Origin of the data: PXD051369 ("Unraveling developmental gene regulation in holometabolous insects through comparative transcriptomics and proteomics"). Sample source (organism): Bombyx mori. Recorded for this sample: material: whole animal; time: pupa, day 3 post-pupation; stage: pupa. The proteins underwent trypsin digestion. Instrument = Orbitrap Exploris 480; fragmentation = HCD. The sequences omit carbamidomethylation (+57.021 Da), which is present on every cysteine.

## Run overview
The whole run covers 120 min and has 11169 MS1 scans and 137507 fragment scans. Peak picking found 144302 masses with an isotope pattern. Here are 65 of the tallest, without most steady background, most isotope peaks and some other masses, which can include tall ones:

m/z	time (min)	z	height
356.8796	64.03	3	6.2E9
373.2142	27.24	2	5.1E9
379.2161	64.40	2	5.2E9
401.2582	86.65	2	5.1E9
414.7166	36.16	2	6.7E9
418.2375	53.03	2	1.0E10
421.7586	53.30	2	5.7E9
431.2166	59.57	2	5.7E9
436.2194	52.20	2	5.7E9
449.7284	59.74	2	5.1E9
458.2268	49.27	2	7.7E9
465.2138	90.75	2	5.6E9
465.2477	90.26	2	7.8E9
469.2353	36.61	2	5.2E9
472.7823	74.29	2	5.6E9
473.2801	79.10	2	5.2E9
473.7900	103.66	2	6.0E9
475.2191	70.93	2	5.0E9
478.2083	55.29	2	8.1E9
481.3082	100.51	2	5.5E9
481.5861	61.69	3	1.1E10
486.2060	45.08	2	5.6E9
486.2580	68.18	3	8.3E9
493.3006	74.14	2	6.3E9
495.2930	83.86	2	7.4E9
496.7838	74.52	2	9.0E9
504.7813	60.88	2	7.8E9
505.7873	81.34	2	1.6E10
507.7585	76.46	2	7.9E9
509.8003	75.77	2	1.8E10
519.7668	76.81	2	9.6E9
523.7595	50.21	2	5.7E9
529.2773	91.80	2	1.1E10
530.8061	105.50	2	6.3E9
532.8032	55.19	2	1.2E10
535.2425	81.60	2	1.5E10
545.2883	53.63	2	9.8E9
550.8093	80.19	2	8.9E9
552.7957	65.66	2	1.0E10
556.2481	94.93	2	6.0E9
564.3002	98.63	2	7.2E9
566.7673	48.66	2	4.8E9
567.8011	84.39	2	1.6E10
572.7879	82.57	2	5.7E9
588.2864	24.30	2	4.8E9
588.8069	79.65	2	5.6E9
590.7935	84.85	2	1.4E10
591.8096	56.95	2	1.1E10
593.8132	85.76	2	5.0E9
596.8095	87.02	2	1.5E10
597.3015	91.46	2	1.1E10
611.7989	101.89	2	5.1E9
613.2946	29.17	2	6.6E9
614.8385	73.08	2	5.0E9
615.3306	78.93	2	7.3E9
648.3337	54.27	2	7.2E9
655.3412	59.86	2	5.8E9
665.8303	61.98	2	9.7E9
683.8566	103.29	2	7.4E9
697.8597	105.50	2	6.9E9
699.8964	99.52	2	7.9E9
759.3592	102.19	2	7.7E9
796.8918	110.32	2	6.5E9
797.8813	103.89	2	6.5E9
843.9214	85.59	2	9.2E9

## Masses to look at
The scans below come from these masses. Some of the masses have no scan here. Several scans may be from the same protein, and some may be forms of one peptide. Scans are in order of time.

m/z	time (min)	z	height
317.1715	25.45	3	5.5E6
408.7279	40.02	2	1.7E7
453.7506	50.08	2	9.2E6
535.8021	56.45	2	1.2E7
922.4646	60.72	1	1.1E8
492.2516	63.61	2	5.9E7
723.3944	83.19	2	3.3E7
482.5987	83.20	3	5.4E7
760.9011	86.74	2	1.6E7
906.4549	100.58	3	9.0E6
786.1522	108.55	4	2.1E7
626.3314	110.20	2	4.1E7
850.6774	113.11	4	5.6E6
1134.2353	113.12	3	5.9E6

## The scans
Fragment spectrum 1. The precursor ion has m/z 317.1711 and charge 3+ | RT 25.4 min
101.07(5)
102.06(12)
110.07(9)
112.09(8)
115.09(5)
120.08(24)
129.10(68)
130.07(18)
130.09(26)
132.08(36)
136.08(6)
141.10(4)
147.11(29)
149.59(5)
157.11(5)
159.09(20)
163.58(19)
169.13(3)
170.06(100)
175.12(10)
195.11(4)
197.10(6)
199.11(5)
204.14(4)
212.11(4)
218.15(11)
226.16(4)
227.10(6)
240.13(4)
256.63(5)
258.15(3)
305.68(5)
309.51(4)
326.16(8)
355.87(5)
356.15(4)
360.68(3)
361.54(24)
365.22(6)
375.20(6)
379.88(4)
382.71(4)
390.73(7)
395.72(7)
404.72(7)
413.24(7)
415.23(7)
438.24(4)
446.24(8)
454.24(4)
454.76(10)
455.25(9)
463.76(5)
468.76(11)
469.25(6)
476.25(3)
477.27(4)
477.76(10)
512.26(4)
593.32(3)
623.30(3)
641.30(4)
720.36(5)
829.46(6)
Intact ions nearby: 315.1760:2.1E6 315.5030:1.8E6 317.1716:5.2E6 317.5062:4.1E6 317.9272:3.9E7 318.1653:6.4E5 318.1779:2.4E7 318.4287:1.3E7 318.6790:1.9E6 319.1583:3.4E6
Peaks accounted for: 129.10 (y1-18), 147.11 (y1), 130.09 (y1-17), 120.08 (imm. F), 102.06 (imm. E), 218.15 (y2), 365.22 (y3), 720.36 (y6), 438.24 (b4-18), 476.25 (y4-18), 623.30 (y5), 360.68 (y6^2)
Shortlist:
1. TKPEEFAK (prob. 99%)
Source protein: Trans-1,2-dihydrobenzene-1,2-diol dehydrogenase (A0A8R1WMI4)

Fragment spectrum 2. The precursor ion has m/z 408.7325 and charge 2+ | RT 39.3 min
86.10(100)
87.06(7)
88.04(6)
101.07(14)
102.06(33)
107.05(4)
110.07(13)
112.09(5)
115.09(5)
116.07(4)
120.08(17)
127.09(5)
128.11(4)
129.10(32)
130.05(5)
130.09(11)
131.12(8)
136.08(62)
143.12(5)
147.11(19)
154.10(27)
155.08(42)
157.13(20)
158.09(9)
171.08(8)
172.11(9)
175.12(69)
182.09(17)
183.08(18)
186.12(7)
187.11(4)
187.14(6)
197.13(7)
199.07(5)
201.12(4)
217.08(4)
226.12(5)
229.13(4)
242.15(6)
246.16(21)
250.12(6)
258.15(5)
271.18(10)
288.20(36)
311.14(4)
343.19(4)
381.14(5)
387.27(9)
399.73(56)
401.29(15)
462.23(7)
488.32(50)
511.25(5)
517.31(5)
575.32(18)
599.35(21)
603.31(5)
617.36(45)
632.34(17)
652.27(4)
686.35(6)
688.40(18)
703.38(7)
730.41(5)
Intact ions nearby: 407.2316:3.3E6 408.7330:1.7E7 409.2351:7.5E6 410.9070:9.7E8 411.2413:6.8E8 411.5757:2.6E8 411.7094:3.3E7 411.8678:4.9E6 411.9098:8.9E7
Peaks accounted for: 86.10 (imm. L/I), 175.12 (y1), 399.73 (p-18^2), 488.32 (y4), 617.36 (y5), 288.20 (y2), 102.06 (imm. E), 599.35 (y5-18), 688.40 (y6), 183.08 (b2-17), 182.09 (b2-18), 401.29 (y3), 101.07 (a1), 271.18 (y2-17), 172.11 (a2), 158.09 (y1-17), 112.09 (imm. R-17), 199.07 (int(ES-18)), 511.25 (b5-18), 217.08 (int(ES)), 201.12 (int(SL)), 311.14 (b3-18)
Shortlist:
1. QAESLIR (prob. 99%)
Source protein: Trans-1,2-dihydrobenzene-1,2-diol dehydrogenase (A0A8R1WMI4)

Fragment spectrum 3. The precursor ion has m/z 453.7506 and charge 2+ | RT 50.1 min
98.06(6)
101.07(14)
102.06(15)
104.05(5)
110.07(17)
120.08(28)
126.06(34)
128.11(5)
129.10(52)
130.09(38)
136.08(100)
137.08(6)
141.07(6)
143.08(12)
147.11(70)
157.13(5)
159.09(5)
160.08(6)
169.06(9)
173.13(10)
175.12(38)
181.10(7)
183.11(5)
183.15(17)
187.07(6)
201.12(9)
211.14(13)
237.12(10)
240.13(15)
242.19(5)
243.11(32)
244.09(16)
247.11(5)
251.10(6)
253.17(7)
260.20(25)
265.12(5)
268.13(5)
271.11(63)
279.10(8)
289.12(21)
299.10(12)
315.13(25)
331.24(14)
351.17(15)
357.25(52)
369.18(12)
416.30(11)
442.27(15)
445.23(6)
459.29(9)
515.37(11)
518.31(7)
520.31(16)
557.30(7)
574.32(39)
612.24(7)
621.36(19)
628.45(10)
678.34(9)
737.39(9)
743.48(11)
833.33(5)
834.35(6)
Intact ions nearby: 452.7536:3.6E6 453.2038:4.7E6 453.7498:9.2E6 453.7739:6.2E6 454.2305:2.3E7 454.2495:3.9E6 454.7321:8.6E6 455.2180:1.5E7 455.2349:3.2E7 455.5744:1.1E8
Peaks accounted for: 136.08 (imm. Y), 147.11 (y1), 357.25 (y3), 129.10 (y1-18), 130.09 (y1-17), 260.20 (y2), 621.36 (y5), 520.31 (y4), 102.06 (a1), 369.18 (b4-18), 169.06 (b2-18), 187.07 (b2), 137.08 (imm. Y iso1), 268.13 (b3-18), 242.19 (y2-18)
Shortlist:
1. EGVTYPIK (prob. 99%)
Source protein: Density-regulated protein (101745156, A0A8R1WLG0)

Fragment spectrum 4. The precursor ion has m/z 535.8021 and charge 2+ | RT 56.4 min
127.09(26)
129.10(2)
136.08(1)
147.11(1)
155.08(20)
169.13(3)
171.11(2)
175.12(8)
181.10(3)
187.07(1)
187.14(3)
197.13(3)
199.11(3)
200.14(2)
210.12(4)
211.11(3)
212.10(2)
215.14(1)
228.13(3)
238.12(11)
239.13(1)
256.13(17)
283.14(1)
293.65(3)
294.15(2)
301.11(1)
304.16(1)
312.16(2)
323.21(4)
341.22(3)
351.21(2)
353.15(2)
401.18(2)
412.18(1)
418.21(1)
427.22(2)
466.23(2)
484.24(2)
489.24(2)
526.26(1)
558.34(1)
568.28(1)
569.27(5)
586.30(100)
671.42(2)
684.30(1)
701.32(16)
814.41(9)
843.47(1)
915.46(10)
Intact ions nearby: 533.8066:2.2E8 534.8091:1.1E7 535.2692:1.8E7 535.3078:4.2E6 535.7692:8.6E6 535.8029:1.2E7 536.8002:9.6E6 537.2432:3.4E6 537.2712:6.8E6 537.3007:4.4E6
Peaks accounted for: 175.12 (y1), 671.42 (y7), 558.34 (y6), 301.11 (b3)
Shortlist:
1. GDQVIAAVAAR (prob. 55%)
2. LGNLIAAENR (prob. 10%)
More than one sequence is compatible with the scan.
Source protein: Trans-1,2-dihydrobenzene-1,2-diol dehydrogenase (A0A8R1WMI4), if the peptide is right

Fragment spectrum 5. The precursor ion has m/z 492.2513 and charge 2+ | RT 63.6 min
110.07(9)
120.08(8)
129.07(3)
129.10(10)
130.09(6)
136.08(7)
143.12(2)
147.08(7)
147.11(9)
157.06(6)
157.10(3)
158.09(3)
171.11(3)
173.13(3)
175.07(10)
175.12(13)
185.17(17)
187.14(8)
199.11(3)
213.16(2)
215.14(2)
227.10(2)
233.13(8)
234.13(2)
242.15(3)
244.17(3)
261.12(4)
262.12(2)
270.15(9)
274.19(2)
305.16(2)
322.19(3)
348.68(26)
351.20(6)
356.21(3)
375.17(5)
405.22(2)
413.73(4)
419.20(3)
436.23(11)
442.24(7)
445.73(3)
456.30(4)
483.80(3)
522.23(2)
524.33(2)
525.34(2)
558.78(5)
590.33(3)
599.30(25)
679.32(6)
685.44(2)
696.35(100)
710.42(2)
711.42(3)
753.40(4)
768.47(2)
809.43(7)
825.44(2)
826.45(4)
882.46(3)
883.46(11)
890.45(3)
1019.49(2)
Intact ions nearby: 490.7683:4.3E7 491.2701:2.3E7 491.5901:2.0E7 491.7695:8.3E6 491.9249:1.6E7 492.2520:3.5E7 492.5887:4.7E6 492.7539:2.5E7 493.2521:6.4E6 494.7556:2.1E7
Peaks accounted for: 696.35 (y5), 348.68 (y5^2), 599.30 (y4), 175.12 (y1), 436.23 (y3), 175.07 (b2), 270.15 (b3-18), 120.08 (imm. F), 233.13 (int(PY-28)), 147.08 (a2), 809.43 (y6), 136.08 (imm. Y), 679.32 (y5-17), 157.06 (b2-18), 375.17 (int(PYN)), 261.12 (int(PY)), 419.20 (y3-17), 322.19 (y2), 158.09 (y1-17), 262.12 (int(NF)), 234.13 (int(NF-28)), 405.22 (y6^2), 305.16 (y2-17), 522.23 (int(PYNF))
Shortlist:
1. SSLPYNFR (prob. 99%)
Source protein: Trans-1,2-dihydrobenzene-1,2-diol dehydrogenase (A0A8R1WMI4)

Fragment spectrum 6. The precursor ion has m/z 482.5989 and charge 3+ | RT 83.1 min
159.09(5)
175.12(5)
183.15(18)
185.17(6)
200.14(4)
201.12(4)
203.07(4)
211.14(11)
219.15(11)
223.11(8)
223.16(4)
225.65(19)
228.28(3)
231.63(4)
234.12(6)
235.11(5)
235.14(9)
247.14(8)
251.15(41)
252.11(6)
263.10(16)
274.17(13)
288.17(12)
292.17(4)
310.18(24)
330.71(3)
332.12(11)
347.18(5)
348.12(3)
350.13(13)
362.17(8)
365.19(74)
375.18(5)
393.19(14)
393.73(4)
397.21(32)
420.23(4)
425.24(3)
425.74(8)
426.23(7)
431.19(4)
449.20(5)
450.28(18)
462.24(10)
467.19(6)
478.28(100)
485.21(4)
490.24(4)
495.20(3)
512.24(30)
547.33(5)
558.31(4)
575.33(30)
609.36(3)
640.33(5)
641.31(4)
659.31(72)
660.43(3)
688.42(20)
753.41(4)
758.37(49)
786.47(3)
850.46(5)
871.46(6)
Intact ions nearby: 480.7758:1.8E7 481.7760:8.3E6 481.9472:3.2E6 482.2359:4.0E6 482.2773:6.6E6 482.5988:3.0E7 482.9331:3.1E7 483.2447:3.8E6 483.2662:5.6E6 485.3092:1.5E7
Peaks accounted for: 478.28 (b4), 365.19 (b3), 659.31 (y5), 758.37 (y6), 251.15 (b2), 397.21 (y3), 512.24 (y4), 575.33 (b5), 310.18 (y2), 688.42 (b6), 183.15 (int(IP-28)), 450.28 (a4), 263.10 (int(FD)), 350.13 (int(FDS)), 288.17 (b5^2), 211.14 (int(IP)), 219.15 (int(VF-28)), 332.12 (int(FDS-18)), 462.24 (int(HNIP)), 362.17 (int(VFD)), 247.14 (int(VF)), 871.46 (y7), 252.11 (int(HN)), 347.18 (b3-18), 235.11 (int(FD-28)), 449.20 (int(VFDS)), 547.33 (a5), 292.17 (y2-18), 223.16 (a2), 203.07 (int(DS)), 558.31 (b5-17)
Shortlist:
1. LHNIPIVFDSYK (prob. 99%)
Source protein: Trans-1,2-dihydrobenzene-1,2-diol dehydrogenase (A0A8R1WMI4)

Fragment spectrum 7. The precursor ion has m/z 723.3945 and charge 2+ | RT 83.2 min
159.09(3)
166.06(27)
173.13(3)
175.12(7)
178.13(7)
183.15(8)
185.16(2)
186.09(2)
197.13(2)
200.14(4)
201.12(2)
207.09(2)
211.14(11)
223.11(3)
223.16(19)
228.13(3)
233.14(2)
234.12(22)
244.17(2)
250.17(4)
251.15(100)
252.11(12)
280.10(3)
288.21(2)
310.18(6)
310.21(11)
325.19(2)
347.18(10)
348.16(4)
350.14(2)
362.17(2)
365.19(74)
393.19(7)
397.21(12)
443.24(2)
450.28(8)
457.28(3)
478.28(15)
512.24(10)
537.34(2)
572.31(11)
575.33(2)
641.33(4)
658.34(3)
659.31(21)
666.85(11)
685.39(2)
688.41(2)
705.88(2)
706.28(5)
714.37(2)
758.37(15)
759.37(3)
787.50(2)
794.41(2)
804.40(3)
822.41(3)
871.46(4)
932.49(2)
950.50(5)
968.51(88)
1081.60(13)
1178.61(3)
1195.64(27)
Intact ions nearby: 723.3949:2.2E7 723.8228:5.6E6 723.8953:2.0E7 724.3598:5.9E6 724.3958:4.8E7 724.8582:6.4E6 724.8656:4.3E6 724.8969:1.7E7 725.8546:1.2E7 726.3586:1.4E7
Same neutral mass as scan 6, at another charge and at about the same time. Recurring here: scan 6's b5, b6, y2, y3, y4, y5, y6 and y7.
Peaks accounted for: 251.15 (b2), 968.51 (y8), 365.19 (b3), 1195.64 (y10), 659.31 (y5), 223.16 (a2), 758.37 (y6), 478.28 (b4), 1081.60 (y9), 252.11 (int(HN)), 397.21 (y3), 211.14 (int(IP)), 572.31 (int(PIVFD)), 310.21 (int(PIV)), 666.85 (y11^2), 347.18 (b3-18), 512.24 (y4), 450.28 (a4), 183.15 (int(IP-28)), 310.18 (y2), 950.50 (y8-18), 348.16 (b3-17), 200.14 (int(NI-28)), 871.46 (y7), 457.28 (int(PIVF)), 228.13 (int(NI)), 1178.61 (y10-17), 658.34 (y11-17^2), 350.14 (int(FDS)), 325.19 (int(NIP)), 233.14 (b2-18), 362.17 (int(VFD)), 688.41 (b6), 575.33 (b5)
Shortlist:
1. LHNIPIVFDSYK (prob. 99%)
Source protein: Trans-1,2-dihydrobenzene-1,2-diol dehydrogenase (A0A8R1WMI4)

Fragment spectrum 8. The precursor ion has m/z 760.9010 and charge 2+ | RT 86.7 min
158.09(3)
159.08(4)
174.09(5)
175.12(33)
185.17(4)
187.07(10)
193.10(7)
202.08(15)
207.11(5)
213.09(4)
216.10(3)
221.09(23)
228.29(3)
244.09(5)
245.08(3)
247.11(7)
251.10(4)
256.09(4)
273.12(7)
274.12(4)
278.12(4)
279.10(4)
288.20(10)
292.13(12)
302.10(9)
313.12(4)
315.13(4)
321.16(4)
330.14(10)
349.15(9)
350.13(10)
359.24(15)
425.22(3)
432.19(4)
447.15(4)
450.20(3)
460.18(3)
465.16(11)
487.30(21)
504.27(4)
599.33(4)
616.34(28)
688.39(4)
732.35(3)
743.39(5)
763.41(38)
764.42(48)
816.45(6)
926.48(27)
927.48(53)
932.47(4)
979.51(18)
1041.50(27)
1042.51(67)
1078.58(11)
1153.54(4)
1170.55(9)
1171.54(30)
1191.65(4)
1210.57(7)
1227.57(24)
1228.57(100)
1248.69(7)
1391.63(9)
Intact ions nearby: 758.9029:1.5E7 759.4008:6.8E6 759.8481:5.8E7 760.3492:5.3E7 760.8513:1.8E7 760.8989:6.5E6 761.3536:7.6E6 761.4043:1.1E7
Peaks accounted for: 979.51 (y8), 202.08 (b2), 1078.58 (y9), 330.14 (b4), 1248.69 (y11), 273.12 (b3), 816.45 (y7), 174.09 (a2), 504.27 (y4), 688.39 (y6), 256.09 (b3-17), 313.12 (b4-17), 425.22 (b5-18)
Shortlist:
1. NSAGLVYQALEVEK (prob. 99%)
Source protein: Trans-1,2-dihydrobenzene-1,2-diol dehydrogenase (A0A8R1WMI4)
Probable second peptide in the scan: GAYGEDYFEQALR (2+), giving 175.12 (y1), 288.20 (y2), 292.13 (b3), 349.15 (b4), 359.24 (y3), 487.30 (y4), 616.34 (y5), 763.41 (y6), 926.48 (y7), 1041.50 (y8), 1170.55 (y9), 1227.57 (y10)

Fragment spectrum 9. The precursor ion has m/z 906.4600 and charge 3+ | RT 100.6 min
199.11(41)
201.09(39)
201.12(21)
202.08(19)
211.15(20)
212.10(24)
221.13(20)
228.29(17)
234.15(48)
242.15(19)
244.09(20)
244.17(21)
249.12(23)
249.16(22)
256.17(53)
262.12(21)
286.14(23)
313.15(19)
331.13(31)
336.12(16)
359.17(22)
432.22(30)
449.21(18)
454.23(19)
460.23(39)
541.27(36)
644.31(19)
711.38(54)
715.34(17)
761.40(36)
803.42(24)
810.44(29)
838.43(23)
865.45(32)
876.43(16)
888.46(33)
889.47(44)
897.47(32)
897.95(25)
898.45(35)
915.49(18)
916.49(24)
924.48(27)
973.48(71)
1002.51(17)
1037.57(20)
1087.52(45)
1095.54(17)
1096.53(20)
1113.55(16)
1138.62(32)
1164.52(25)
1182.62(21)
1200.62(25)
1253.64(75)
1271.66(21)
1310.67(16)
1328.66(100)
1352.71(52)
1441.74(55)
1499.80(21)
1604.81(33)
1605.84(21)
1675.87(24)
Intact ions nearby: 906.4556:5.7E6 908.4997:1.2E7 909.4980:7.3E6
Peaks accounted for: 1328.66 (y12), 1253.64 (y11-18), 973.48 (y8), 1441.74 (y13), 256.17 (b3), 234.15 (y2), 1087.52 (y9), 761.40 (y6), 1604.81 (y14), 331.13 (int(ESN)), 1200.62 (y10), 1675.87 (y15), 286.14 (int(DVA)), 838.43 (y15^2), 1182.62 (y10-18), 1271.66 (y11), 1096.53 (b11-17), 242.15 (int(IGA)), 454.23 (b5-18), 449.21 (int(DVAY)), 715.34 (b7), 1095.54 (b11-18), 876.43 (y7), 1113.55 (b11), 1310.67 (y12-18)
Shortlist:
1. ALAESNEIDVAYIGALNPDHYNISK (prob. 90%)
Source protein: Trans-1,2-dihydrobenzene-1,2-diol dehydrogenase (A0A8R1WMI4)

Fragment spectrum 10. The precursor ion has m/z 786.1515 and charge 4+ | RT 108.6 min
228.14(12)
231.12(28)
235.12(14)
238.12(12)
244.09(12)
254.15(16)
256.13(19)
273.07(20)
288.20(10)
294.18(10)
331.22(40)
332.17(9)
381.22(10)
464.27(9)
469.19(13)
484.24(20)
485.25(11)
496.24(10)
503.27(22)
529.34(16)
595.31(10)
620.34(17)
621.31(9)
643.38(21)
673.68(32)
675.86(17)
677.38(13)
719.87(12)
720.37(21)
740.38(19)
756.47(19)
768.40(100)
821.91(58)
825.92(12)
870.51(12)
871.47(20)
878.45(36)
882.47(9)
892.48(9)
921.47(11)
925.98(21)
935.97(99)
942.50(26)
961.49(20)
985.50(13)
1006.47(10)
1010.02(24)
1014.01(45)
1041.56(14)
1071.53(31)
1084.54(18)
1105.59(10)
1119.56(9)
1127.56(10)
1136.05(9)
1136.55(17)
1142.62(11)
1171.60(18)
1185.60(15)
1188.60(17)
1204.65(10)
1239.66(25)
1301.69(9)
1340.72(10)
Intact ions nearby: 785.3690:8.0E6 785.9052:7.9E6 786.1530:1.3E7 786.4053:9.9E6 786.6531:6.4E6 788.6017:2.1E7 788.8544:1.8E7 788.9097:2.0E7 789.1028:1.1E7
Peaks accounted for: 935.97 (y15^2), 821.91 (y13^2), 1014.01 (y17^2), 331.22 (y2), 878.45 (y14^2), 1071.53 (y18^2), 503.27 (y4), 643.38 (b7), 740.38 (y12^2), 756.47 (b8), 1171.60 (b12), 1136.55 (y19^2 iso1), 675.86 (y11^2), 529.34 (b5), 985.50 (y16^2), 870.51 (b9), 228.14 (int(LN)), 244.09 (int(NE)), 485.25 (y4-18), 1006.47 (y8-17), 1136.05 (y19^2), 1119.56 (y9-17)
Shortlist:
1. KVTTVGGLNEDGVDIYETIILEYDGDRR at M+1 (prob. 99%)
Source protein: Trans-1,2-dihydrobenzene-1,2-diol dehydrogenase (A0A8R1WMI4)

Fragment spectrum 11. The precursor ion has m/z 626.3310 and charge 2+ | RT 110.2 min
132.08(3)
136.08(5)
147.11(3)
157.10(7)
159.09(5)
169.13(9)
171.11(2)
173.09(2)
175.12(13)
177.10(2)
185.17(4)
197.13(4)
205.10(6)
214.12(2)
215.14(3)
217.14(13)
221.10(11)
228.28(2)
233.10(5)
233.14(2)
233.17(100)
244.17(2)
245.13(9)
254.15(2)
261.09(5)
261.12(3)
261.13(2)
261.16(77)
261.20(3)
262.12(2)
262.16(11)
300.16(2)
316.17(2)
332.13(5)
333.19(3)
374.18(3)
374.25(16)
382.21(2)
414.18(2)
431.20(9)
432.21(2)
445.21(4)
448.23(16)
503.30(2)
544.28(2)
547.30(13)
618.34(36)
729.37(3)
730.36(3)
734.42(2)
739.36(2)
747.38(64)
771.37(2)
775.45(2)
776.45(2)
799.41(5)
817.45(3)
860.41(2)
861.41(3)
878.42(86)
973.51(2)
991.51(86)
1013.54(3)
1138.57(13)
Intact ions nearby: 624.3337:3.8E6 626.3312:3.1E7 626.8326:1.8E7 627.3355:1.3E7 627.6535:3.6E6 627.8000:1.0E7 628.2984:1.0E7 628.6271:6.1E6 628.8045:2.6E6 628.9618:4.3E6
Peaks accounted for: 233.17 (a2), 991.51 (y8), 878.42 (y7), 261.16 (b2), 747.38 (y6), 618.34 (y5), 448.23 (y3), 374.25 (b3), 547.30 (y4), 217.14 (int(LM-28)), 175.12 (y1), 1138.57 (y9), 431.20 (y3-17), 245.13 (int(LM)), 332.13 (int(MEA)), 159.09 (imm. W), 261.09 (int(ME)), 445.21 (int(LMEA)), 729.37 (y6-18), 860.41 (y7-18), 171.11 (int(AV)), 300.16 (int(EAV))
Shortlist:
1. LFLMEAVWSR (prob. 99%)
Source protein: Trans-1,2-dihydrobenzene-1,2-diol dehydrogenase (A0A8R1WMI4)

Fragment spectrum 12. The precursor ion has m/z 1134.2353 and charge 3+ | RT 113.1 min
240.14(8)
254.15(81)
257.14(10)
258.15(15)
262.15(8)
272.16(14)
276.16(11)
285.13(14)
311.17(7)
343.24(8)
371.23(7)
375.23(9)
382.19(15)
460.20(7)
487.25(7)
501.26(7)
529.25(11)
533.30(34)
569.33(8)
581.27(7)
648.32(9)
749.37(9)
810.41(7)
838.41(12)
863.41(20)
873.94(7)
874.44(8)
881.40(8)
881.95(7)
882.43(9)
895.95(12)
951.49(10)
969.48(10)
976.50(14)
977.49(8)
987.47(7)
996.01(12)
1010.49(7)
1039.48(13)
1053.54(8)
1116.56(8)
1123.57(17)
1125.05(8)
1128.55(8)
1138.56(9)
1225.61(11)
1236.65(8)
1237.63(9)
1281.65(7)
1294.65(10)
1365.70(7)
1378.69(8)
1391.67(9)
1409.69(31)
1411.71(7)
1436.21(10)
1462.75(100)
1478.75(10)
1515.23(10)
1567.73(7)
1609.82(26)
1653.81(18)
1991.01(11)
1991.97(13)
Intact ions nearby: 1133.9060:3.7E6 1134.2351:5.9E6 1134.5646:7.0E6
Peaks accounted for: 1462.75 (y13), 254.15 (b3-18), 533.30 (y5), 1409.69 (b14), 1609.82 (y14), 863.41 (y8), 1653.81 (b16), 1123.57 (y10), 258.15 (y2-18), 382.19 (int(PFH)), 272.16 (b3), 976.50 (y9), 285.13 (int(FH)), 895.95 (b17^2), 838.41 (b9), 996.01 (y17^2), 276.16 (y2), 1991.01 (y17), 257.14 (int(FH-28)), 969.48 (b18^2), 951.49 (b10), 1294.65 (b13), 1515.23 (y27^2), 1436.21 (y25^2), 648.32 (y6), 749.37 (y7), 375.23 (y3), 874.44 (y15^2 iso1), 343.24 (a4), 1378.69 (y24^2), 1236.65 (y11), 1281.65 (y22^2), 371.23 (b4), 487.25 (int(FPEI)), 873.94 (y15^2), 1365.70 (y12)
Shortlist:
1. ATVVGTN(+0.98)GHITIEDPFHFPEIFINTDGTVEK at M+1 (prob. 90%)
Source protein: Trans-1,2-dihydrobenzene-1,2-diol dehydrogenase (A0A8R1WMI4)

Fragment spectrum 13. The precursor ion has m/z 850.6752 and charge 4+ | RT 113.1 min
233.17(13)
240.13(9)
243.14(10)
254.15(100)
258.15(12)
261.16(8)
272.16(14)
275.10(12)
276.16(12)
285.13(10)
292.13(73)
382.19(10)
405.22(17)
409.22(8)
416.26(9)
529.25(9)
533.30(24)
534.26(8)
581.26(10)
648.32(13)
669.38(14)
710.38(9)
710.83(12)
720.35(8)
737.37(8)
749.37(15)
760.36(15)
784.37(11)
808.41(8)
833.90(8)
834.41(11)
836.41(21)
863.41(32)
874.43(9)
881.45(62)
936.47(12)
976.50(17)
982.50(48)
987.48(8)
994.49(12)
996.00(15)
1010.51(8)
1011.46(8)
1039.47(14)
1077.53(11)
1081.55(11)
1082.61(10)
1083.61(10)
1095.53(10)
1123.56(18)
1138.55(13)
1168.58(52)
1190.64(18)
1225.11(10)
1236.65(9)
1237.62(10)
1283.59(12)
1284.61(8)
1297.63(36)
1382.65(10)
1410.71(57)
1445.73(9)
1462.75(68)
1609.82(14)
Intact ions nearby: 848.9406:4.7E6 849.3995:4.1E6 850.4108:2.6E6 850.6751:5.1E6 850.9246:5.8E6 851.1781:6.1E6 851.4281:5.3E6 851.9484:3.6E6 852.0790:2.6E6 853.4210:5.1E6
Peaks accounted for: 254.15 (b3-18), 1462.75 (y13), 863.41 (y8), 533.30 (y5), 1123.56 (y10), 976.50 (y9), 749.37 (y7), 996.00 (y17^2), 1609.82 (y14), 272.16 (b3), 648.32 (y6), 258.15 (y2-18), 276.16 (y2), 382.19 (int(PFH)), 1225.11 (y21^2), 529.25 (int(PFHF)), 1445.73 (y13-17), 1236.65 (y11), 1010.51 (y27^3), 987.48 (y17-17^2), 409.22 (int(GHIT))
Shortlist:
1. ATVVGTN(+0.98)GHITIEDPFHFPEIFINTDGTVEK (prob. 85%)
Source protein: Trans-1,2-dihydrobenzene-1,2-diol dehydrogenase (A0A8R1WMI4)

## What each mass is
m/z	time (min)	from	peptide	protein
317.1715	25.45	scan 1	TKPEEFAK	Trans-1,2-dihydrobenzene-1,2-diol dehydrogenase (A0A8R1WMI4)
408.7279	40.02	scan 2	QAESLIR	Trans-1,2-dihydrobenzene-1,2-diol dehydrogenase (A0A8R1WMI4)
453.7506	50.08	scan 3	EGVTYPIK	Density-regulated protein (A0A8R1WLG0)
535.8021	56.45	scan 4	GDQVIAAVAAR (uncertain)	Trans-1,2-dihydrobenzene-1,2-diol dehydrogenase (A0A8R1WMI4), if the peptide is right
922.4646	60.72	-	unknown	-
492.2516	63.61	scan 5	SSLPYNFR	Trans-1,2-dihydrobenzene-1,2-diol dehydrogenase (A0A8R1WMI4)
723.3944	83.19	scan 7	LHNIPIVFDSYK	Trans-1,2-dihydrobenzene-1,2-diol dehydrogenase (A0A8R1WMI4)
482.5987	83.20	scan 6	LHNIPIVFDSYK	Trans-1,2-dihydrobenzene-1,2-diol dehydrogenase (A0A8R1WMI4)
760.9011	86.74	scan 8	NSAGLVYQALEVEK	Trans-1,2-dihydrobenzene-1,2-diol dehydrogenase (A0A8R1WMI4)
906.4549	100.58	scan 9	ALAESNEIDVAYIGALNPDHYNISK	Trans-1,2-dihydrobenzene-1,2-diol dehydrogenase (A0A8R1WMI4)
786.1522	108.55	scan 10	KVTTVGGLNEDGVDIYETIILEYDGDRR at M+1	Trans-1,2-dihydrobenzene-1,2-diol dehydrogenase (A0A8R1WMI4)
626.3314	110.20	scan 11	LFLMEAVWSR	Trans-1,2-dihydrobenzene-1,2-diol dehydrogenase (A0A8R1WMI4)
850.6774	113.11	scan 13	ATVVGTN(+0.98)GHITIEDPFHFPEIFINTDGTVEK	Trans-1,2-dihydrobenzene-1,2-diol dehydrogenase (A0A8R1WMI4)
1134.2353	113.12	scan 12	ATVVGTN(+0.98)GHITIEDPFHFPEIFINTDGTVEK at M+1	Trans-1,2-dihydrobenzene-1,2-diol dehydrogenase (A0A8R1WMI4)

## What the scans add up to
- Scans 1, 2, 5, 6, 7, 8, 9, 10, 11, 12 and 13: 9 peptides of Trans-1,2-dihydrobenzene-1,2-diol dehydrogenase (A0A8R1WMI4). These scans cover residues 39-83, 104-110, 117-126, 194-221, 236-266 and 272-293 of its 336 residues. Scan 4 may belong here too.